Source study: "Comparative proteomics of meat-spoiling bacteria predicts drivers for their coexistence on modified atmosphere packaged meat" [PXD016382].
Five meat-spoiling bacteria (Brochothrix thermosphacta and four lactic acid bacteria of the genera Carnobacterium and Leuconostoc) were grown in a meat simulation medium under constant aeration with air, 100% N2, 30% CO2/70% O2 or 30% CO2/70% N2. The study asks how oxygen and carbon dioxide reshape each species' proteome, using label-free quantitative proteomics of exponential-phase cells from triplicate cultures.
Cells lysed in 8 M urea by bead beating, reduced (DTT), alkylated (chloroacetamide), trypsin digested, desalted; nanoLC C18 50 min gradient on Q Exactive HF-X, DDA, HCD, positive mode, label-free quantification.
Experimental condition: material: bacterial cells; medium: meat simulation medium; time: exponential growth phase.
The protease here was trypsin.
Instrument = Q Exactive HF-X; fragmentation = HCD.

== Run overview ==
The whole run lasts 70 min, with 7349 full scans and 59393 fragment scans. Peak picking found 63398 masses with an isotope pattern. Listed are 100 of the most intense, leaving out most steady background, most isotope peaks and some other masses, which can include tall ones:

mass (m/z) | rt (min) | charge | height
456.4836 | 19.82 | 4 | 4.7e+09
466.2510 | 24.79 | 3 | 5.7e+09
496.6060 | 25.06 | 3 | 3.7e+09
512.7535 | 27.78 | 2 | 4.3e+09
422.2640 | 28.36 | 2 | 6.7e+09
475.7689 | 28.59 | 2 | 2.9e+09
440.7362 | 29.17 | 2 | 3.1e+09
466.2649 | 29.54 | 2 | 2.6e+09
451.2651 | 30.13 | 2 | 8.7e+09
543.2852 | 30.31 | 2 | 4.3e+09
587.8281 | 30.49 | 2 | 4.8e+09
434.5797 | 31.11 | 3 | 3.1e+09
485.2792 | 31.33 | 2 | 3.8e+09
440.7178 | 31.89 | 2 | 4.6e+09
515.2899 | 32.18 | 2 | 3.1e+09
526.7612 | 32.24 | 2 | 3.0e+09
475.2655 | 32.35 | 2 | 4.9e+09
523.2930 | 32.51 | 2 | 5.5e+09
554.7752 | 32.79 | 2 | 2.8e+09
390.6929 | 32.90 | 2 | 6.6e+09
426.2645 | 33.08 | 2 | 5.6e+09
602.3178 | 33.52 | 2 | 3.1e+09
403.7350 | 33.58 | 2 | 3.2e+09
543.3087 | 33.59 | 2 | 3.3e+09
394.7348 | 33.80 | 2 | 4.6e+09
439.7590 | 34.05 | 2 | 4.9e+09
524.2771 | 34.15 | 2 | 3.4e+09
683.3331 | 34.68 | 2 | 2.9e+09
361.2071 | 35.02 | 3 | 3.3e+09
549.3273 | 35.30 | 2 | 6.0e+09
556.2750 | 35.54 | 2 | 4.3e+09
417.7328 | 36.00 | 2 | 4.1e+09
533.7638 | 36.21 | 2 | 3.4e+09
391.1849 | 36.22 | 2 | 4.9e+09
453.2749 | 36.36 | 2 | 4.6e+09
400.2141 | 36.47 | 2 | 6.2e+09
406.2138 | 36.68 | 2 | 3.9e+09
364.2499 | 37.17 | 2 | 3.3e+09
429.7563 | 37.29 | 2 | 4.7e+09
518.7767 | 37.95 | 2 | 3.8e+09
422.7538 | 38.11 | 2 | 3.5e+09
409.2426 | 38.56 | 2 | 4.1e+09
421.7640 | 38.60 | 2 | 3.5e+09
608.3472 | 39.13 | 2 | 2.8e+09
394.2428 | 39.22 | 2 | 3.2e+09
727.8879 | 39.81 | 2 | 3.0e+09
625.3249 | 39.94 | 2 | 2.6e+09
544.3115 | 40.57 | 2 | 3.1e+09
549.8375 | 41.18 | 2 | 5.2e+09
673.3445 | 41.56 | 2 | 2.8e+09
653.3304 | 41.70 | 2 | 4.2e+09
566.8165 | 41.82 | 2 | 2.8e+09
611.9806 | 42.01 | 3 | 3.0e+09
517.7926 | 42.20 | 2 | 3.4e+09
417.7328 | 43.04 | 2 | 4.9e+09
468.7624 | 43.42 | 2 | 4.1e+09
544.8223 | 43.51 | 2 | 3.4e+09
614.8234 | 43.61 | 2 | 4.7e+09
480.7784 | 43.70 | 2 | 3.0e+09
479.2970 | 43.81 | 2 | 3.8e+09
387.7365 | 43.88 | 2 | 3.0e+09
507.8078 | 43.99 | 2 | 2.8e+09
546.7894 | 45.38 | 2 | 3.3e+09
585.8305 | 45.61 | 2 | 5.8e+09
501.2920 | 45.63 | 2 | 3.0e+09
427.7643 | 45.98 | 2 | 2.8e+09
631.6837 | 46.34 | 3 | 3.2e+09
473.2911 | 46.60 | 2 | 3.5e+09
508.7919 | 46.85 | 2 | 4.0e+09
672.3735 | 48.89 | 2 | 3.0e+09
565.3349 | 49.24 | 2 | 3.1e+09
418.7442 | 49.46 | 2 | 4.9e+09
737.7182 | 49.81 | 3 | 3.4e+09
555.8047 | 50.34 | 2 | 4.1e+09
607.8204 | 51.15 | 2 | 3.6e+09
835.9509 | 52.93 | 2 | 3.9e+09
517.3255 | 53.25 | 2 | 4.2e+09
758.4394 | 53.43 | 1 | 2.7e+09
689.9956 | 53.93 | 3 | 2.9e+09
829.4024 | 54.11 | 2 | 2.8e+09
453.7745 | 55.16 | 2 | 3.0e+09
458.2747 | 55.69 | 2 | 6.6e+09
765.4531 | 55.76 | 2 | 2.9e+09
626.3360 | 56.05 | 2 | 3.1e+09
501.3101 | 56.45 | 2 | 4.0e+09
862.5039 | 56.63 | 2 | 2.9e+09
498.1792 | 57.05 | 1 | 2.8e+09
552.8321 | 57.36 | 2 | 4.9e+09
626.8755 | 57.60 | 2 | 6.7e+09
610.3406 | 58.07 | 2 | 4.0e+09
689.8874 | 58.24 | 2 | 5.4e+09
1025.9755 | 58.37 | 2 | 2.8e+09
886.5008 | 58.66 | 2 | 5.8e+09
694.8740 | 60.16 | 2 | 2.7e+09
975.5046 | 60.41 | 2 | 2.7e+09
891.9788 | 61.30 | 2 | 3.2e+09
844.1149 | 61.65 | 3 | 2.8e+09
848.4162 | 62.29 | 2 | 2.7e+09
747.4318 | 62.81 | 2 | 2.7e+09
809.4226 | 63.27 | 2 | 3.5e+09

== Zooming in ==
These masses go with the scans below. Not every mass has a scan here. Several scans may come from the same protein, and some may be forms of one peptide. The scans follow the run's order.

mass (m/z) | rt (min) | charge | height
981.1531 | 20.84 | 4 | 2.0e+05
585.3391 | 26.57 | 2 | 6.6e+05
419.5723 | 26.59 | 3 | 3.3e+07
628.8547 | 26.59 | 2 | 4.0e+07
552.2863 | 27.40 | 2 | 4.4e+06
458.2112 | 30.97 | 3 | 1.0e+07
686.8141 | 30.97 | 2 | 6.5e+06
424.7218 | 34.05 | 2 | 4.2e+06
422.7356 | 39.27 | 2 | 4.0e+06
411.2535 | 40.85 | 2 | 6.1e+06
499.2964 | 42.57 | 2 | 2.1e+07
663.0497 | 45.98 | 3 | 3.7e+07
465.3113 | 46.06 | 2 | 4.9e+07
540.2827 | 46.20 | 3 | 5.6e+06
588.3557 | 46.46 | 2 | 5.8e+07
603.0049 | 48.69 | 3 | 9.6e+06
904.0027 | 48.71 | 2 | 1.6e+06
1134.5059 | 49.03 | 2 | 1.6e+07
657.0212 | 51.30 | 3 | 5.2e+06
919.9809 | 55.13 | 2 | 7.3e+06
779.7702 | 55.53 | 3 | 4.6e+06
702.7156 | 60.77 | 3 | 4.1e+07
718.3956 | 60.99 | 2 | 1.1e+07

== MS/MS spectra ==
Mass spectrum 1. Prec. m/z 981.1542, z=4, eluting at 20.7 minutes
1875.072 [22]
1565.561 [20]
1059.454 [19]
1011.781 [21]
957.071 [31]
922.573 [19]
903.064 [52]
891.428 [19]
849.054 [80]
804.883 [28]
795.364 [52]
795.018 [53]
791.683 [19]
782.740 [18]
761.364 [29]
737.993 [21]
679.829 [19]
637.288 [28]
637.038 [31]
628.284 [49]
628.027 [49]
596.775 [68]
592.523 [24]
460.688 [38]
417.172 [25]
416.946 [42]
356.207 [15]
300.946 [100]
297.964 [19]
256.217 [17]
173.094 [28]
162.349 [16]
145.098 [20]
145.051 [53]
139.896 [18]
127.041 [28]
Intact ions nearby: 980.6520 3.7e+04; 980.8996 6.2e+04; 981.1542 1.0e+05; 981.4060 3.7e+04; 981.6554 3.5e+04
Sequence: unidentified

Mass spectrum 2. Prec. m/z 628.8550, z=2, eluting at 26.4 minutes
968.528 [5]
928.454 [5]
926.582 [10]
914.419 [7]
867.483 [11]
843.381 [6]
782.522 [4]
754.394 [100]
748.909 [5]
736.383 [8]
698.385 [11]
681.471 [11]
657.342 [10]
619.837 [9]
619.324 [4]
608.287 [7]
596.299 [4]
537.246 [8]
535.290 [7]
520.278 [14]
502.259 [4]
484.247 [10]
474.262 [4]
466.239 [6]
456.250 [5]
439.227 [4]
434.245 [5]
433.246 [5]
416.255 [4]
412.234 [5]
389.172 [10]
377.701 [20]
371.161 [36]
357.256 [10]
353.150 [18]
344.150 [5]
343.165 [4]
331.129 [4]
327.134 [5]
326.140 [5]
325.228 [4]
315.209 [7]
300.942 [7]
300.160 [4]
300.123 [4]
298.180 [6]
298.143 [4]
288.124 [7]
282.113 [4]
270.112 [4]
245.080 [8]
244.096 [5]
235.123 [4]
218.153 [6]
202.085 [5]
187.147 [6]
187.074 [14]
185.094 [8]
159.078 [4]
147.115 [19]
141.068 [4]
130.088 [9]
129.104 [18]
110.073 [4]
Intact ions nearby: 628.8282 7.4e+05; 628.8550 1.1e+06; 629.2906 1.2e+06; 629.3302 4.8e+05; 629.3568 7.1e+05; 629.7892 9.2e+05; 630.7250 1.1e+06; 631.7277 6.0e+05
Sequence: SGGEGSTPVKPIK (90%)
From: Peptidyl-prolyl cis-trans isomerase (KIJ12_08330, A0A9Q3SY78)
Assigned peaks: y1 147.115 | y1-H2O 129.104 | y6 681.471 | y3 357.256 | y9 926.582 | y1-NH3 130.088 | b3 202.085 | b4 331.129 | y7 782.522

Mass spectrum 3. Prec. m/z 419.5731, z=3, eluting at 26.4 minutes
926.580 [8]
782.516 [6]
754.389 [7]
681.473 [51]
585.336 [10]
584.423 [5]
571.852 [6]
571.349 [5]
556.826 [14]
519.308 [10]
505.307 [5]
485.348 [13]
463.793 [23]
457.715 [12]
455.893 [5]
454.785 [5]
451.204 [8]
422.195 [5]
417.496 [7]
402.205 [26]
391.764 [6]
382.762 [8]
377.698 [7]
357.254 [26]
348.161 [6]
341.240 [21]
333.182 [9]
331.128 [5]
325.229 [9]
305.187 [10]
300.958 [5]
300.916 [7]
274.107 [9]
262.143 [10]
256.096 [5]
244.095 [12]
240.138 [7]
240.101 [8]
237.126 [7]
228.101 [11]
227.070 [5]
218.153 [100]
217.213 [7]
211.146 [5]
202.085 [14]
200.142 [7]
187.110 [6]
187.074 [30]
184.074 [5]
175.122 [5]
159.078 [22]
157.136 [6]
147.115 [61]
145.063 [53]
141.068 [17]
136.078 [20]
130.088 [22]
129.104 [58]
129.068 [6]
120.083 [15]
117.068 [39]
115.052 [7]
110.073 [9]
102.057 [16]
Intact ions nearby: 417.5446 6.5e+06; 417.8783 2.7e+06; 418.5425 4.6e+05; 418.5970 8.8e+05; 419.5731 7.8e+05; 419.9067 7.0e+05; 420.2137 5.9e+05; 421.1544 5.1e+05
Same neutral mass as scan 2, at another charge and at about the same time. Recurring here: that scan's b3, b4, y1, y3, y6, y7 and y9.
Sequence: SGGEGSTPVKPIK (99%)
From: Peptidyl-prolyl cis-trans isomerase (KIJ12_08330, A0A9Q3SY78)
Assigned peaks: y1 147.115 | y1-H2O 129.104 | b2 145.063 | y6 681.473 | a2 117.068 | int. GE 187.074 | y3 357.254 | y9 2+ 463.793 | y1-NH3 130.088 | int. GE-CO 159.078 | y6 2+ 341.240 | immonium E 102.057 | b3 202.085 | y11 2+ 556.826 | y4 485.348 | int. GGE 244.095 | y12 2+ 585.336 | y10-H2O 2+ 519.308 | int. EGS 274.107 | int. PVK 325.229 | y9 926.580 | y7-H2O 2+ 382.762 | int. GG 115.052 | y7 782.516 | y7 2+ 391.764 | int. PI 211.146 | y9-H2O 2+ 454.785 | b4 331.128 | y5 584.423 | int. EGS-H2O 256.096 | b3-H2O 184.074

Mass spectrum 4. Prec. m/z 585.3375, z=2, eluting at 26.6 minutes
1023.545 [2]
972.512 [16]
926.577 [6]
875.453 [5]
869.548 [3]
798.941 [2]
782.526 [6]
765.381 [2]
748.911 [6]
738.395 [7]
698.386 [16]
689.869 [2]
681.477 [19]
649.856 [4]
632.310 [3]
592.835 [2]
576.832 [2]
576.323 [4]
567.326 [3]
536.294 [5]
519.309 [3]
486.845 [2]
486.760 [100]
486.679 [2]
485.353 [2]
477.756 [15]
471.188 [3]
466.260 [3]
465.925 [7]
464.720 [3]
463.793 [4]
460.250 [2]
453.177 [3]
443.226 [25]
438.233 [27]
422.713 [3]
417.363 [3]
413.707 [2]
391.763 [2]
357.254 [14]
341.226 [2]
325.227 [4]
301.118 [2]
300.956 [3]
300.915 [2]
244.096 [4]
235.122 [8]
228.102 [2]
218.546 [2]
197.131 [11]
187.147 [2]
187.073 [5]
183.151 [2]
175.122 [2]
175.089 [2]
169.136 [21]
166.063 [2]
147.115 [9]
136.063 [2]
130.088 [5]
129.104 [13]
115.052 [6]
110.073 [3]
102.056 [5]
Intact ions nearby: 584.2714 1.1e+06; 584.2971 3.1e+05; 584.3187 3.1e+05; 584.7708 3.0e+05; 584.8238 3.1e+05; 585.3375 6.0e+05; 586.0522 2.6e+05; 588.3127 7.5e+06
Relative to scan 2, the neutral mass is about 87.04 Da lighter. The two peak together, so the shorter may have broken off the longer in the ion source. The peaks in common include that scan's y1, y3, y6, y7 and y9. Shifted by that mass: scan 2's b3 to 115.052 (b2 here), b4 to 244.096 (b3 here).
Sequence: GGEGSTPVKPIK (99%)
From: Peptidyl-prolyl cis-trans isomerase (KIJ12_08330, A0A9Q3SY78)
Assigned peaks: y6 681.477 | y3 357.254 | y1-H2O 129.104 | y1 147.115 | y9 926.577 | b2 115.052 | y7 782.526 | immonium E 102.056 | y1-NH3 130.088 | y9 2+ 463.793 | prec-H2O 2+ 576.323 | b3 244.096 | int. PVK 325.227 | y8 869.548 | b6-H2O 471.188 | y10-H2O 2+ 519.309 | y4 485.353 | prec-NH3 2+ 576.832 | b4 301.118 | b11 1023.545 | y7 2+ 391.763

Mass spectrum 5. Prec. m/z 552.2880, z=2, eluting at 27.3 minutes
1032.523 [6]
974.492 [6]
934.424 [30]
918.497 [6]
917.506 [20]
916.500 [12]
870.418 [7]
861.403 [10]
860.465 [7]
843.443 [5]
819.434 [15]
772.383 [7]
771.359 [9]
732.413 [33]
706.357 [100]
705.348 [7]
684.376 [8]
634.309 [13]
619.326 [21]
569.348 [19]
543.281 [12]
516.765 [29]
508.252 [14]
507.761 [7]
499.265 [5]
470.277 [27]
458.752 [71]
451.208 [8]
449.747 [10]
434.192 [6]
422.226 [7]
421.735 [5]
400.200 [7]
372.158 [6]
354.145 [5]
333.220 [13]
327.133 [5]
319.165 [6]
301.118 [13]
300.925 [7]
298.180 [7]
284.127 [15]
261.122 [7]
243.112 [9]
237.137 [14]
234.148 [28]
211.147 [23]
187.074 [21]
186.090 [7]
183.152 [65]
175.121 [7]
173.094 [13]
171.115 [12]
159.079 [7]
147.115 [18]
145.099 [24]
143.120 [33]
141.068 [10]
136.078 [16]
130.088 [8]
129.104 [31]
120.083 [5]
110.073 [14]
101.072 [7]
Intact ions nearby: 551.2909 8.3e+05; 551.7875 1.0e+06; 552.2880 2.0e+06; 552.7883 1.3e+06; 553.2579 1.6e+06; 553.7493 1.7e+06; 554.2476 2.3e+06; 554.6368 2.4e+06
Sequence: ADPISGQTTGR picked at isotope +1 (99%)
From: DNA repair protein RecO (recO, A0AB35G118)
Assigned peaks: y7 706.357 | y9 2+ 458.752 | y6 619.326 | b2 187.074 | y9 isotope 917.506 | y8 819.434 | b3 284.127 | y9 916.500 | y9-H2O 2+ 449.747 | a2 159.079 | immonium Q 101.072 | int. PIS 298.180 | y10-NH3 2+ 507.761 | y1 175.121

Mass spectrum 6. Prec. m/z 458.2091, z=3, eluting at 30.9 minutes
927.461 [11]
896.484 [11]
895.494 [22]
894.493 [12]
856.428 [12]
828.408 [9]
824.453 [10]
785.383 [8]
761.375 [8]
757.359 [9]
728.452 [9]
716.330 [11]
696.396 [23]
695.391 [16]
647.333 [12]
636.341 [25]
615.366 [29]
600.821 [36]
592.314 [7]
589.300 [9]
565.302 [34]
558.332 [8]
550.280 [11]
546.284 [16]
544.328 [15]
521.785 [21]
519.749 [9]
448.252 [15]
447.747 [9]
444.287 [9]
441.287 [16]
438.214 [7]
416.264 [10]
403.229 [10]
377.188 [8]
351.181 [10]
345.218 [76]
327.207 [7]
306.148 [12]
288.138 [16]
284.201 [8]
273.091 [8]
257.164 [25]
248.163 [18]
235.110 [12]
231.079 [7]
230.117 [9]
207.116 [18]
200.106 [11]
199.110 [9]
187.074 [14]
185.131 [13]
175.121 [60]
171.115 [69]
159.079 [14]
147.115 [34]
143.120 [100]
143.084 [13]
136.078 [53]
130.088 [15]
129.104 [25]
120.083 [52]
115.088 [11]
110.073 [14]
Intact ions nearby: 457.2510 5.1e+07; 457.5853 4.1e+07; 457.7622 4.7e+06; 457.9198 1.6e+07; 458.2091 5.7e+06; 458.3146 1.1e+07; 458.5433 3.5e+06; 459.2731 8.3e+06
Sequence: NGYYNNTSFHR (90%)
From: Peptidyl-prolyl cis-trans isomerase (KIJ12_08330, A0A9Q3SY78)
Assigned peaks: y1 175.121 | immonium Y 136.078 | immonium F 120.083 | y4 546.284 | immonium H 110.073 | y5 647.333 | y8 2+ 519.749 | y6 761.375 | y7 2+ 438.214
Probably co-isolated: VAASFAQHNVPTK/3 at m/z 457.25, with y1 147.115 | b2 171.115 | y2 248.163 | y3 345.218 | y4 444.287 | y5 558.332 | y6 695.391 | y8 894.493

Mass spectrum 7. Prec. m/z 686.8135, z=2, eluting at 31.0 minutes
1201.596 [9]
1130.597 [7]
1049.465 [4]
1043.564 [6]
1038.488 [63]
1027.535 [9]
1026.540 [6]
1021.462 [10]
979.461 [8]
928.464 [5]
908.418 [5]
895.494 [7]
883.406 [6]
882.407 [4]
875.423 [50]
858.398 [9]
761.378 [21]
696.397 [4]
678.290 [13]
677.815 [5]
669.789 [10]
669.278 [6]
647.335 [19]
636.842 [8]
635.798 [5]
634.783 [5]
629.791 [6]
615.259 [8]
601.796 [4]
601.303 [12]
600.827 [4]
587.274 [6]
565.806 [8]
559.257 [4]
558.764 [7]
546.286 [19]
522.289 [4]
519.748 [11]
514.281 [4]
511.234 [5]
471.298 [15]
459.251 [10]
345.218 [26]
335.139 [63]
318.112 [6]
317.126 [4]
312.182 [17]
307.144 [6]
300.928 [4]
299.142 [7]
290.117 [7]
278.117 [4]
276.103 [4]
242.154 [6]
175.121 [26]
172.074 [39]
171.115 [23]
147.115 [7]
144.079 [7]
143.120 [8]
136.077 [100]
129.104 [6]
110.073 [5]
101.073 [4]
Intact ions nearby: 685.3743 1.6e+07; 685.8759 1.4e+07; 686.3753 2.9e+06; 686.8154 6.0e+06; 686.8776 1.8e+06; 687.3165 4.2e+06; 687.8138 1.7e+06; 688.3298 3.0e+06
Same neutral mass as scan 6, in a different charge state and at about the same time. The peaks in common include scan 6's y1, y4, y5, y6 and y8 2+.
Sequence: NGYYNNTSFHR (99%)
From: Peptidyl-prolyl cis-trans isomerase (KIJ12_08330, A0A9Q3SY78)
Assigned peaks: immonium Y 136.077 | y8 1038.488 | b3 335.139 | y7 875.423 | b2 172.074 | y1 175.121 | y6 761.378 | y4 546.286 | y5 647.335 | y2 312.182 | y8 2+ 519.748 | y3 459.251 | y8-NH3 1021.462 | y7-NH3 858.398 | a2 144.079 | b3-NH3 318.112 | y10 2+ 629.791 | a3 307.144 | y8-NH3 2+ 511.234 | prec-H2O 2+ 677.815 | immonium H 110.073 | int. YN 278.117 | b3-H2O 317.126

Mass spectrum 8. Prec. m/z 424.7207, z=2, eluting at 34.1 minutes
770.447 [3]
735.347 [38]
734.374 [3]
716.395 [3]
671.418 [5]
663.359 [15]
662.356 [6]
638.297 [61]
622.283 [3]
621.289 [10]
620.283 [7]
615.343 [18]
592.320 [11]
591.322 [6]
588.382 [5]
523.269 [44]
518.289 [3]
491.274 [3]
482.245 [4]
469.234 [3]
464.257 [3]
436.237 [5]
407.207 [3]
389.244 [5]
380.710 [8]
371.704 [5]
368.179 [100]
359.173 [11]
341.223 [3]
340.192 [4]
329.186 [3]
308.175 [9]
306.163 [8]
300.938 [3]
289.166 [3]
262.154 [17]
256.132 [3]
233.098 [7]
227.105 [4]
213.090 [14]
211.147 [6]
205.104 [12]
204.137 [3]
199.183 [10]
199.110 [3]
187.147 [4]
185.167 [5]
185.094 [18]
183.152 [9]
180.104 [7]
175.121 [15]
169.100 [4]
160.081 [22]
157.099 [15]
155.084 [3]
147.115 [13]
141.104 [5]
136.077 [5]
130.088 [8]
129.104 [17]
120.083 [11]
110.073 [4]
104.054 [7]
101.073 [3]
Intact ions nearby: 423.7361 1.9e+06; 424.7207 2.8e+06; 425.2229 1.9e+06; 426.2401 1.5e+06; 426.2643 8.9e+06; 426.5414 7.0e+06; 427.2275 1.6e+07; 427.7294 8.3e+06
Sequence: LPDSFNR (99%)
From: LysR family transcriptional regulator (C122C_1685, A0A9Q3SX79)
Assigned peaks: y6 2+ 368.179 | y5 638.297 | y4 523.269 | y6 735.347 | int. PD-CO 185.094 | y1 175.121 | int. PD 213.090 | immonium F 120.083 | y6-H2O 2+ 359.173 | a2 183.152 | y5-H2O 620.283 | b2 211.147 | y3 436.237 | y2 289.166

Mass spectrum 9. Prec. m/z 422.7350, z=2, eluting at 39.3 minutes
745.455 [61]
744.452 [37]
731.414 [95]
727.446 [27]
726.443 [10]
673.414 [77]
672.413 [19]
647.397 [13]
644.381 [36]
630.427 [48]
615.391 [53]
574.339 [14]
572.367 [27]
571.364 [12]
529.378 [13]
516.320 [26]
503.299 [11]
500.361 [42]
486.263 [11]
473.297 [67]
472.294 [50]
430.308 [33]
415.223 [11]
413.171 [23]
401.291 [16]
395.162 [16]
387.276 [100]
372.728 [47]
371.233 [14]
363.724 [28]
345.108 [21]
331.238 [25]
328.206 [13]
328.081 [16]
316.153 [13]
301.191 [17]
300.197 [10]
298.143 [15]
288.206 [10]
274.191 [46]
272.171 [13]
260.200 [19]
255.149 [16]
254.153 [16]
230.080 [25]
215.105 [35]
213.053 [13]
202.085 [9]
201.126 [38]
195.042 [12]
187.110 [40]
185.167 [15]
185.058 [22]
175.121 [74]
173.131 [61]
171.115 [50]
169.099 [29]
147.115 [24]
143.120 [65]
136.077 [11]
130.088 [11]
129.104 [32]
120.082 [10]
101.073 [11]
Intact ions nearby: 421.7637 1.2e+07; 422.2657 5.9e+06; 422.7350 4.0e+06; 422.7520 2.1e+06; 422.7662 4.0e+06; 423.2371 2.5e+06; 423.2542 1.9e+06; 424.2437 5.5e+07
Sequence: DNDLLVR (80%)
From: DNA repair protein RecO (recO, A0AB35G118), if the peptide is right
Assigned peaks: y3 387.276 | y1 175.121 | y5 615.391 | y2 274.191 | y4 500.361 | b2 230.080 | b3 345.108 | b3-NH3 328.081 | b2-NH3 213.053 | a2 202.085
Probably co-isolated: VATVSLPR/2 at m/z 421.76, with b2 171.115 | b4 371.233 | y4 472.294 | y5 571.364 | y6 672.413

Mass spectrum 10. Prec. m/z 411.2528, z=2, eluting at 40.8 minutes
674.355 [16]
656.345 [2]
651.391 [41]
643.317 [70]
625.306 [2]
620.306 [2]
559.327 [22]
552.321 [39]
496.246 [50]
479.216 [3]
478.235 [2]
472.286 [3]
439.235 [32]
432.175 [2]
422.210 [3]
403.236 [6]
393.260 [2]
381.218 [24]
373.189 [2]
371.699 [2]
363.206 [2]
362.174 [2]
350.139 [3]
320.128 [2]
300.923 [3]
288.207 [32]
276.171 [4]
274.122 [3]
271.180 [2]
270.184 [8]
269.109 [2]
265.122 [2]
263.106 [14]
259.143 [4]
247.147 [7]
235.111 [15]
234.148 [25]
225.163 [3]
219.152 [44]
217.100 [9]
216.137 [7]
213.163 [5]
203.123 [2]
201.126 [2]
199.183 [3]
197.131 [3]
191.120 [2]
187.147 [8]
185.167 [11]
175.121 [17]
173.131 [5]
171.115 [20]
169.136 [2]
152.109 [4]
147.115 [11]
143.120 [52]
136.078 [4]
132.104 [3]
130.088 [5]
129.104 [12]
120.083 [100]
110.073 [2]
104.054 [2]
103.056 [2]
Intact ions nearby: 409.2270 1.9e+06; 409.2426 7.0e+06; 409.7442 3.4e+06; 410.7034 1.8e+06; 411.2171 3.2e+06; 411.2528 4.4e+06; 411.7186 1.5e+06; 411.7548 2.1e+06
Sequence: GIVLYTR (99%)
From: DNA repair protein RecO (recO, A0AB35G118)
Assigned peaks: a2 143.120 | y5 651.391 | y4 552.321 | y3 439.235 | b2 171.115 | y1 175.121 | b3 270.184 | y2-NH3 259.143 | immonium Y 136.078 | y2 276.171 | y3-NH3 422.210

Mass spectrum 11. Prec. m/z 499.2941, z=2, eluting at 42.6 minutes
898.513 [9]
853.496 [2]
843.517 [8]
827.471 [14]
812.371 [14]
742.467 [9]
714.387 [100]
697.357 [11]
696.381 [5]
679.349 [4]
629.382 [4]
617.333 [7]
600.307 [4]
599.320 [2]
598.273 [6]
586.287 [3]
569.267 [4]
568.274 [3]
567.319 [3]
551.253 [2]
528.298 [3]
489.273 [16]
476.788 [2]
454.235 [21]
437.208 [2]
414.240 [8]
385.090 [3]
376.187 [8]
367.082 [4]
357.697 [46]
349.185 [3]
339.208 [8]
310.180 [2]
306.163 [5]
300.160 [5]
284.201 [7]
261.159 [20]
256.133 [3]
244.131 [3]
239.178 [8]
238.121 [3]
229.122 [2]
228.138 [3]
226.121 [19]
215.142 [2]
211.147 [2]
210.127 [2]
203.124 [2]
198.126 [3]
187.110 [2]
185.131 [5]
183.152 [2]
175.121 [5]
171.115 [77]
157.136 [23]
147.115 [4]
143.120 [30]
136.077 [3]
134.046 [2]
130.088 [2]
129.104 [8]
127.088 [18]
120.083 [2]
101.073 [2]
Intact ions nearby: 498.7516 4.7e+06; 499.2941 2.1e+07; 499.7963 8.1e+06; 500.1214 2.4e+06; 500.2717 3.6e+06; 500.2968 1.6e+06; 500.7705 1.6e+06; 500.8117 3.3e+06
Sequence: VALPQLDNK (99%)
From: Peptidyl-prolyl cis-trans isomerase (KIJ12_08330, A0A9Q3SY78)
Assigned peaks: y6 714.387 | b2 171.115 | y6 2+ 357.697 | a2 143.120 | int. AL-CO 157.136 | int. PQLD 454.235 | y2 261.159 | int. PQ 226.121 | y4 489.273 | y7 827.471 | y6-NH3 697.357 | y8 898.513 | int. LPQ 339.208 | y7 2+ 414.240 | y3 376.187 | y1-H2O 129.104 | y5 617.333 | b3 284.201 | int. AL 185.131 | y6-H2O 696.381 | y1 147.115 | y5-NH3 600.307 | y2-NH3 244.131 | y6-NH3 2+ 349.185 | int. PQ-CO 198.126 | y1-NH3 130.088 | int. LP 211.147 | int. LD 229.122 | int. LP-CO 183.152 | y5-H2O 599.320 | immonium Q 101.073

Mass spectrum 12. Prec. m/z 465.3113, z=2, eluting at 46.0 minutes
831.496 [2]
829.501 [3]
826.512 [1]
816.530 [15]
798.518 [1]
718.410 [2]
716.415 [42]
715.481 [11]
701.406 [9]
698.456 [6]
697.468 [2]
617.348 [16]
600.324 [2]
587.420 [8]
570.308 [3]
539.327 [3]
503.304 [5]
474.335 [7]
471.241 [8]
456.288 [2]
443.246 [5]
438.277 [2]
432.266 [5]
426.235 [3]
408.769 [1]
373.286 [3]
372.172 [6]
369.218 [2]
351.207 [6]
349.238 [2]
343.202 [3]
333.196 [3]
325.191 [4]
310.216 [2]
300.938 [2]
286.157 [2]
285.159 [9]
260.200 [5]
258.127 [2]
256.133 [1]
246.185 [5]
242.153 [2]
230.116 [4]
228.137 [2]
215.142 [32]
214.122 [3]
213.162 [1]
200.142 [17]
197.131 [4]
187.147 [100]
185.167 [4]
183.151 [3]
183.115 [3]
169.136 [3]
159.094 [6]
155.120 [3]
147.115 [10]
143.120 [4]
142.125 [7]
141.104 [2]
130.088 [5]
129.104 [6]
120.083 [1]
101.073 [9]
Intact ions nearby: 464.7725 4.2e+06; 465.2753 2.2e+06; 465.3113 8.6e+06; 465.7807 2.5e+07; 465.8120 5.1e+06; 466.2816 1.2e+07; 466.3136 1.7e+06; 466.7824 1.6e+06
Sequence: ITQITILK (99%)
From: Peptidyl-prolyl cis-trans isomerase (KIJ12_08330, A0A9Q3SY78)
Assigned peaks: a2 187.147 | b2 215.142 | y7 816.530 | y6 715.481 | y1 147.115 | immonium Q 101.073 | y5 587.420 | y4 474.335 | y6-NH3 698.456 | y1-H2O 129.104 | y2 260.200 | y1-NH3 130.088 | int. TQ 230.116 | b3-H2O 325.191 | b2-H2O 197.131 | b3 343.202 | b5-H2O 539.327 | y3 373.286 | y6-H2O 2+ 349.238 | b4-H2O 438.277 | b4 456.288 | y6-H2O 697.468 | int. QI 242.153 | y7-H2O 798.518 | y7 2+ 408.769

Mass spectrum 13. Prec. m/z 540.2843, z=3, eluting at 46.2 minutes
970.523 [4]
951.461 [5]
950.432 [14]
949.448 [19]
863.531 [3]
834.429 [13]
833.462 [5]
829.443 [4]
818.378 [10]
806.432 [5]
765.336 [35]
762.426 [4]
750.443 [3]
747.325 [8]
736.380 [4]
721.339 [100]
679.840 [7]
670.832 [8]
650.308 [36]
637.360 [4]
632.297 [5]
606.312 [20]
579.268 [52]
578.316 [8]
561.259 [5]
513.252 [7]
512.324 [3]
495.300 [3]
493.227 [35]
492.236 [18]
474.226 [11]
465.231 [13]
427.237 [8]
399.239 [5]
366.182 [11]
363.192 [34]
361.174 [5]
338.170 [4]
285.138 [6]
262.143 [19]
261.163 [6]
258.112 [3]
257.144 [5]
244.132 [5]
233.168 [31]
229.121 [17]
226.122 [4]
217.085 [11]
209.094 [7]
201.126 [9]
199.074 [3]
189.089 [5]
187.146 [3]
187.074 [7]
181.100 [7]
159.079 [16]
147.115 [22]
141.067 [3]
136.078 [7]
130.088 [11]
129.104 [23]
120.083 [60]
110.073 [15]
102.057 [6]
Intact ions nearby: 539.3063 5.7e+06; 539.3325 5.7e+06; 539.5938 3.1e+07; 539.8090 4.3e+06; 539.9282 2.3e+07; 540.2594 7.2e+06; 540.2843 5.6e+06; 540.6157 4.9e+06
Sequence: FIEQMHAWQSTLK (90%)
From: DNA repair protein RecO (recO, A0AB35G118)
Assigned peaks: immonium F 120.083 | a2 233.168 | y1-H2O 129.104 | y1 147.115 | y10-H2O 2+ 606.312 | immonium H 110.073 | y1-NH3 130.088 | y11-H2O 2+ 670.832 | y11 2+ 679.840 | b2 261.163 | immonium E 102.057 | y7 833.462 | y6 762.426 | y12 2+ 736.380 | y8 970.523

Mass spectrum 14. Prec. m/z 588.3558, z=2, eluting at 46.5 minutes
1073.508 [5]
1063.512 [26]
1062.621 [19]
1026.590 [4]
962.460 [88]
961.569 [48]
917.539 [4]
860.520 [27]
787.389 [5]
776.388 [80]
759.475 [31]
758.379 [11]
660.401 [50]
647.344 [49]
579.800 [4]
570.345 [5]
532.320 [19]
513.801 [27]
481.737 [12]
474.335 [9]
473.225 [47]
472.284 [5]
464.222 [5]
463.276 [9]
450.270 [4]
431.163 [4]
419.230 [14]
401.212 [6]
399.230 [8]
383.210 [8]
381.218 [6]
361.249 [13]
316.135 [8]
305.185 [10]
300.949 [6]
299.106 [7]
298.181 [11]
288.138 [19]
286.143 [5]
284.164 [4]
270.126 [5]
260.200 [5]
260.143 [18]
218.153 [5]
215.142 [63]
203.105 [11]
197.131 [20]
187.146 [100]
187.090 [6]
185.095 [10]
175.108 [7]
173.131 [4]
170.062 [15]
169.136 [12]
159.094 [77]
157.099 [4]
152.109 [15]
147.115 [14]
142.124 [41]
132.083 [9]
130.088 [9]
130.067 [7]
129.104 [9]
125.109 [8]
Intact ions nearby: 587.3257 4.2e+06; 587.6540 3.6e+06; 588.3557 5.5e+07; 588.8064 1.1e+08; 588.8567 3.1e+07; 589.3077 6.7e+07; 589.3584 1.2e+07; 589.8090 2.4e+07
Sequence: ITTTVGEITLK (99%)
From: Peptidyl-prolyl cis-trans isomerase (KIJ12_08330, A0A9Q3SY78)
Assigned peaks: a2 187.146 | b2 215.142 | y6 660.401 | y9 961.569 | y7 759.475 | y8 860.520 | b2-H2O 197.131 | y10 1062.621 | y1 147.115 | y3 361.249 | b3-H2O 298.181 | y1-H2O 129.104 | y1-NH3 130.088 | y4 474.335 | b4-H2O 399.230 | y9-H2O 2+ 472.284 | y2 260.200 | int. VGE 286.143
Probably co-isolated: LTWEDLNSAK/2 at m/z 588.81, with y2 218.153 | y3 305.185 | y4 419.230 | y5 532.320 | y6 647.344 | b6 758.379 | y7 776.388

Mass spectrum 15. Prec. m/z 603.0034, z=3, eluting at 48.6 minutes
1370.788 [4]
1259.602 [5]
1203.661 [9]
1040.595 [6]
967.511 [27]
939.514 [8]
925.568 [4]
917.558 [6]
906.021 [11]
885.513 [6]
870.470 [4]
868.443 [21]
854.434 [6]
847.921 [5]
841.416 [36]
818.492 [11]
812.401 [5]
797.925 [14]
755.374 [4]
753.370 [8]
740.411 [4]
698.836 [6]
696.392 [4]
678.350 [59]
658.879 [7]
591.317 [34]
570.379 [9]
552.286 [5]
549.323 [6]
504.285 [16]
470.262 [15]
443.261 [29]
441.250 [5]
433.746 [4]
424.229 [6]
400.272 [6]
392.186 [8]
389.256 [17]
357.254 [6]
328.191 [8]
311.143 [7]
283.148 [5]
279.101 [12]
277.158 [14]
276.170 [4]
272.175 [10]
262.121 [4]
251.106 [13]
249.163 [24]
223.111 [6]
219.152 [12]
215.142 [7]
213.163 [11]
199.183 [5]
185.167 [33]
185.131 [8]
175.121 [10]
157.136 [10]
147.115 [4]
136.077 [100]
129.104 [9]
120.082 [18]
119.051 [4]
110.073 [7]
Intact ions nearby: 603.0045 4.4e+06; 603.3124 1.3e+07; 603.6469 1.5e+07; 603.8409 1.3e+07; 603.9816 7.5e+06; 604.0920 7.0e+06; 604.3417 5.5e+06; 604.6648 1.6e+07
Sequence: VIDYIYDNQLGLKPR (99%)
From: DNA repair protein RecO (recO, A0AB35G118)
Assigned peaks: immonium Y 136.077 | a2 185.167 | y13 2+ 797.925 | b2 213.163 | y2 272.175 | y1 175.121 | y5 570.379 | y10 1203.661 | int. IDY 392.186 | b3 328.191 | y11 2+ 658.879 | y9 1040.595 | y3 400.272 | y8 925.568 | y12 2+ 740.411

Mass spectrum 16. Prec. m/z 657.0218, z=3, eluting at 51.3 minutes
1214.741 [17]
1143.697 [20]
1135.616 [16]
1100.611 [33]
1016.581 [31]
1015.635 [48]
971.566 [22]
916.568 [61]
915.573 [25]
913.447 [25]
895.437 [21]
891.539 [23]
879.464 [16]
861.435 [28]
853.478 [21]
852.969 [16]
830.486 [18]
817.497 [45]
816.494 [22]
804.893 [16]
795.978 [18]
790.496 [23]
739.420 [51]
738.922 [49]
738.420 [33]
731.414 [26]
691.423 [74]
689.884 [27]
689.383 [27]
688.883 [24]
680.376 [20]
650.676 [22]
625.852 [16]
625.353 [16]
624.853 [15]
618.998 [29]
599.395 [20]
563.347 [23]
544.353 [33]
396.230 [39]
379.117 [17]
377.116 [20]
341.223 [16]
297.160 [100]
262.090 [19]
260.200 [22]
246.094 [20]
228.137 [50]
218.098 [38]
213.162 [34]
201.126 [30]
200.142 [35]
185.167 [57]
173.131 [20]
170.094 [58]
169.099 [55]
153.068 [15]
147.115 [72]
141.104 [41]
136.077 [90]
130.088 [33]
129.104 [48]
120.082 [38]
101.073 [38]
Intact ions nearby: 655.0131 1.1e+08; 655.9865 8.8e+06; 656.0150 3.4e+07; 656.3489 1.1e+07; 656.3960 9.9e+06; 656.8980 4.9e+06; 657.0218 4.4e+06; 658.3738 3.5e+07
Sequence: KGGNPSLDGSYTVFGQVIK picked at isotope +2 (90%)
From: Peptidyl-prolyl cis-trans isomerase (KIJ12_08330, A0A9Q3SY78)
Assigned peaks: immonium Y 136.077 | y6 691.423 | y1 147.115 | b4-H2O 2+ 170.094 | b2-NH3 169.099 | y1-H2O 129.104 | immonium Q 101.073 | immonium F 120.082 | y5 544.353 | y1-NH3 130.088 | b10 913.447 | y7 790.496 | y8 891.539 | prec-NH3 3+ 650.676 | y2 260.200 | b10-H2O 895.437 | int. QVI 341.223 | b16 2+ 804.893

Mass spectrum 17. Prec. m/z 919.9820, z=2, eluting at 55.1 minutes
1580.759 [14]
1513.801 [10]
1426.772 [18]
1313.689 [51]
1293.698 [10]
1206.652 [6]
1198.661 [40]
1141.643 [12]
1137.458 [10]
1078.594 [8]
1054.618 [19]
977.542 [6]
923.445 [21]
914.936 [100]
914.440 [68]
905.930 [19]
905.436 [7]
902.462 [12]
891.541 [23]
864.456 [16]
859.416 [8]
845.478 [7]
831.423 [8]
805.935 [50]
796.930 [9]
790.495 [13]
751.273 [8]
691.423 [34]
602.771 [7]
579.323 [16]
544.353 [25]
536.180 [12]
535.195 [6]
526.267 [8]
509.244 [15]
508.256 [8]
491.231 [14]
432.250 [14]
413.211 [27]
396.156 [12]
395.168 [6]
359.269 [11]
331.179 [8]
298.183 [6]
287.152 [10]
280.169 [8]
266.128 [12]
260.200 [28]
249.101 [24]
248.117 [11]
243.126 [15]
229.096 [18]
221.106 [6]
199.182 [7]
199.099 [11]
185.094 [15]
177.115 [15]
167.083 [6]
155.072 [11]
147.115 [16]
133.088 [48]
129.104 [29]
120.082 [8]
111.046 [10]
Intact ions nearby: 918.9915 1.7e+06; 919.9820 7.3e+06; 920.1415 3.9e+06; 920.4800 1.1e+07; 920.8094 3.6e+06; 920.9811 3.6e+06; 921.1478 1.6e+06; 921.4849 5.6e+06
Sequence: GGNPSLDGSYTVFGQVIK (99%)
From: Peptidyl-prolyl cis-trans isomerase (KIJ12_08330, A0A9Q3SY78)
Assigned peaks: y12 1313.689 | y15 2+ 805.935 | y11 1198.661 | y6 691.423 | y1-H2O 129.104 | y2 260.200 | int. PSLD 413.211 | y5 544.353 | y8 891.541 | y13 1426.772 | b3 229.096 | y1 147.115 | b6-NH3 509.244 | y7 790.495 | b5-NH3 396.156 | y10 1141.643 | y3 359.269 | y14 1513.801 | y15-H2O 2+ 796.930 | b6 526.267 | immonium F 120.082 | b6-H2O 508.256 | b5-H2O 395.168

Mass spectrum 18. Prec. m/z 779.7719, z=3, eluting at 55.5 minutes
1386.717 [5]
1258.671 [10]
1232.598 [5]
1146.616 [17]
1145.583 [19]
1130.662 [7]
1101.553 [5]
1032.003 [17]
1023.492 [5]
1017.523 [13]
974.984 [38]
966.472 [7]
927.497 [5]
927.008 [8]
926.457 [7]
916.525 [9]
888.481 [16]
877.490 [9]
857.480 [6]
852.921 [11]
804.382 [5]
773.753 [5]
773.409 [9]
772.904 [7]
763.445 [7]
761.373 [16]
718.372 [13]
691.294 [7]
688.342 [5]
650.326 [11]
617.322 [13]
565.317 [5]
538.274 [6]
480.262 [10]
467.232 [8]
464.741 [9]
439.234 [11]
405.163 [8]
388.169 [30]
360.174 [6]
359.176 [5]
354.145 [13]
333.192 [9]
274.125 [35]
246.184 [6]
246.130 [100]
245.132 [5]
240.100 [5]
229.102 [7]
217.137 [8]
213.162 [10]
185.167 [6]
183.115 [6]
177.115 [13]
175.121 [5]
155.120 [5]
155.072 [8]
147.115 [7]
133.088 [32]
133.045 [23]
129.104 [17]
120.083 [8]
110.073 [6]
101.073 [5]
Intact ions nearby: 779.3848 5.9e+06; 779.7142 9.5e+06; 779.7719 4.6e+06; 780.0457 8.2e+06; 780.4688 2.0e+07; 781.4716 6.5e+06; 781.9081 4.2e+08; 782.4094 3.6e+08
Sequence: QQNIVPEHFLTITNNDIIVK picked at isotope +1 (90%)
From: LysR family transcriptional regulator (C122C_1685, A0A9Q3SX79)
Assigned peaks: y1-H2O 129.104 | b3-NH3 354.145 | b8-H2O 2+ 464.741 | y15 2+ 877.490 | y8 916.525 | immonium F 120.083 | b4-NH3 467.232 | y10 1130.662 | y1 147.115 | immonium H 110.073 | y2 246.184 | b9-H2O 2+ 538.274 | a1 101.073 | b2-NH3 240.100 | b5-H2O 565.317 | prec-NH3 3+ 773.753

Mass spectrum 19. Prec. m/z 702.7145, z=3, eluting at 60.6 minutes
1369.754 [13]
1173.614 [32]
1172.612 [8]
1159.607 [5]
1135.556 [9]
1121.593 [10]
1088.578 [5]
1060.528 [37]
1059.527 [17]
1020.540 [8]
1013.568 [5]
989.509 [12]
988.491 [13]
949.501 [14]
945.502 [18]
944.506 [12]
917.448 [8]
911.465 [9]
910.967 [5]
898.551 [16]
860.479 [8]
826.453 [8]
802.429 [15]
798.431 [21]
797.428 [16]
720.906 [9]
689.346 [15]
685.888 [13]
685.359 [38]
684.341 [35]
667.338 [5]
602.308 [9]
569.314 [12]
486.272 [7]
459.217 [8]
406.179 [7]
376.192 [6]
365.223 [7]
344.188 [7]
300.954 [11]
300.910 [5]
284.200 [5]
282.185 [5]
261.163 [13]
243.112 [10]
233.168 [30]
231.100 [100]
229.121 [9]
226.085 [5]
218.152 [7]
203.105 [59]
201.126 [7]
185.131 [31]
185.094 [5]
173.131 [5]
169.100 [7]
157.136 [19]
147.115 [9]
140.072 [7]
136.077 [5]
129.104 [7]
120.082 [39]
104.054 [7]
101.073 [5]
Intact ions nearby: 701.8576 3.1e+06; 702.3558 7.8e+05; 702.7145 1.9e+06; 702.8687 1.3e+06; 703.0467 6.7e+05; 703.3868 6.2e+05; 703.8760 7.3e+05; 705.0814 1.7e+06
Sequence: LFNQYAPLAVENFLTHTK (99%)
From: Peptidyl-prolyl cis-trans isomerase (KIJ12_08330, A0A9Q3SY78)
Assigned peaks: immonium F 120.082 | a2 233.168 | y14 2+ 802.429 | y12 1369.754 | b2 261.163 | y17-NH3 2+ 988.491 | y8 989.509 | y1 147.115 | y13 2+ 720.906 | y7 860.479 | y1-H2O 129.104 | y4 486.272 | immonium Y 136.077 | immonium Q 101.073 | y10 1159.607 | y9 1088.578

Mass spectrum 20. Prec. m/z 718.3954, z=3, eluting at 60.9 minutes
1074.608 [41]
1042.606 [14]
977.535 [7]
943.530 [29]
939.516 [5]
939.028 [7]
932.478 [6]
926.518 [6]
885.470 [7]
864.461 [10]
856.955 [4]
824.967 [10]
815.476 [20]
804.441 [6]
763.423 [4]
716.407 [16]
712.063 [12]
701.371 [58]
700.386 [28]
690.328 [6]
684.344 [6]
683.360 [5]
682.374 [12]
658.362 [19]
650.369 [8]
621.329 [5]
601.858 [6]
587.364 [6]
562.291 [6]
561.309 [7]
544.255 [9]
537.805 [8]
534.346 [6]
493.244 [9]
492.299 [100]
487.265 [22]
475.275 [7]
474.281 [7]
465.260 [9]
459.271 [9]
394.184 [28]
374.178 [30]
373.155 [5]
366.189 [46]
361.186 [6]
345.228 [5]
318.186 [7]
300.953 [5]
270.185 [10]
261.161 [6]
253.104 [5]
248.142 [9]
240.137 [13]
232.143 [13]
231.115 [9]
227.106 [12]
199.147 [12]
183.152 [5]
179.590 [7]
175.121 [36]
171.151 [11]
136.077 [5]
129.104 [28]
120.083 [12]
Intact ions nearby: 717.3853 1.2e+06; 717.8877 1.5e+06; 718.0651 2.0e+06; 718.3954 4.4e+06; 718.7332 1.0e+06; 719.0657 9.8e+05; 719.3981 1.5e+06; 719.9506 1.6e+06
Sequence: QFDLGFIEKPITNDFIVR picked at isotope +1 (99%)
From: LysR family transcriptional regulator (C122C_1685, A0A9Q3SX79)
Assigned peaks: y9 1074.608 | y1 175.121 | prec-H2O 3+ 712.063 | immonium F 120.083 | y14 2+ 824.967 | y7 864.461 | a2 248.142 | b5-NH3 544.255 | y9 2+ 537.805 | y8 977.535 | y16 2+ 939.028 | int. LGF 318.186 | b8-H2O 932.478 | b6-H2O 690.328 | y4 534.346 | y10 2+ 601.858 | b3-H2O 373.155 | y6 763.423

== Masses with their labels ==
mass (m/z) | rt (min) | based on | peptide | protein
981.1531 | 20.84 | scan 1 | not assigned | -
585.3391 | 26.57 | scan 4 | GGEGSTPVKPIK | Peptidyl-prolyl cis-trans isomerase (A0A9Q3SY78)
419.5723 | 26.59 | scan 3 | SGGEGSTPVKPIK | Peptidyl-prolyl cis-trans isomerase (A0A9Q3SY78)
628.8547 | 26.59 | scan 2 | SGGEGSTPVKPIK | Peptidyl-prolyl cis-trans isomerase (A0A9Q3SY78)
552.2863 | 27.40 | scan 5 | ADPISGQTTGR picked at isotope +1 | recO
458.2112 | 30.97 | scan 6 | NGYYNNTSFHR | Peptidyl-prolyl cis-trans isomerase (A0A9Q3SY78)
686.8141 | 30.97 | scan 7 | NGYYNNTSFHR | Peptidyl-prolyl cis-trans isomerase (A0A9Q3SY78)
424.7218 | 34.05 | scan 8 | LPDSFNR | LysR family transcriptional regulator (A0A9Q3SX79)
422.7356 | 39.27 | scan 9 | DNDLLVR (uncertain) | recO, if the peptide is right
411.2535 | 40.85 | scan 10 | GIVLYTR | recO
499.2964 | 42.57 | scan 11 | VALPQLDNK | Peptidyl-prolyl cis-trans isomerase (A0A9Q3SY78)
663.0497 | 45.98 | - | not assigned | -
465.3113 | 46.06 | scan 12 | ITQITILK | Peptidyl-prolyl cis-trans isomerase (A0A9Q3SY78)
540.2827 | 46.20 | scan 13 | FIEQMHAWQSTLK | recO
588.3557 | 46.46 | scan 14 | ITTTVGEITLK | Peptidyl-prolyl cis-trans isomerase (A0A9Q3SY78)
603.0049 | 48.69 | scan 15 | VIDYIYDNQLGLKPR | recO
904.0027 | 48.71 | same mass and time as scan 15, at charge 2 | VIDYIYDNQLGLKPR | recO
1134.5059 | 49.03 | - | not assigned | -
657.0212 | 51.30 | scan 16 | KGGNPSLDGSYTVFGQVIK picked at isotope +2 | Peptidyl-prolyl cis-trans isomerase (A0A9Q3SY78)
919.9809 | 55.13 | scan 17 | GGNPSLDGSYTVFGQVIK | Peptidyl-prolyl cis-trans isomerase (A0A9Q3SY78)
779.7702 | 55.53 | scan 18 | QQNIVPEHFLTITNNDIIVK picked at isotope +1 | LysR family transcriptional regulator (A0A9Q3SX79)
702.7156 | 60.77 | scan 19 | LFNQYAPLAVENFLTHTK | Peptidyl-prolyl cis-trans isomerase (A0A9Q3SY78)
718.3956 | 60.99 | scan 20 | QFDLGFIEKPITNDFIVR picked at isotope +1 | LysR family transcriptional regulator (A0A9Q3SX79)

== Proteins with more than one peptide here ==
- Scans 2, 3, 4, 6, 7, 11, 12, 14, 16, 17 and 19: 9 peptides of Peptidyl-prolyl cis-trans isomerase (KIJ12_08330, A0A9Q3SY78). These scans cover residues 57-65, 75-114, 207-225 and 240-260 of its 263 residues.
- Scans 5, 10, 13 and 15: 4 peptides of DNA repair protein RecO (recO, A0AB35G118). These scans cover residues 6-12, 153-163, 223-237 and 241-253 of its 263 residues. Scan 9 may belong here too.
- Scans 8, 18 and 20: 3 peptides of LysR family transcriptional regulator (C122C_1685, A0A9Q3SX79). These scans cover residues 141-158, 196-215 and 240-246 of its 276 residues.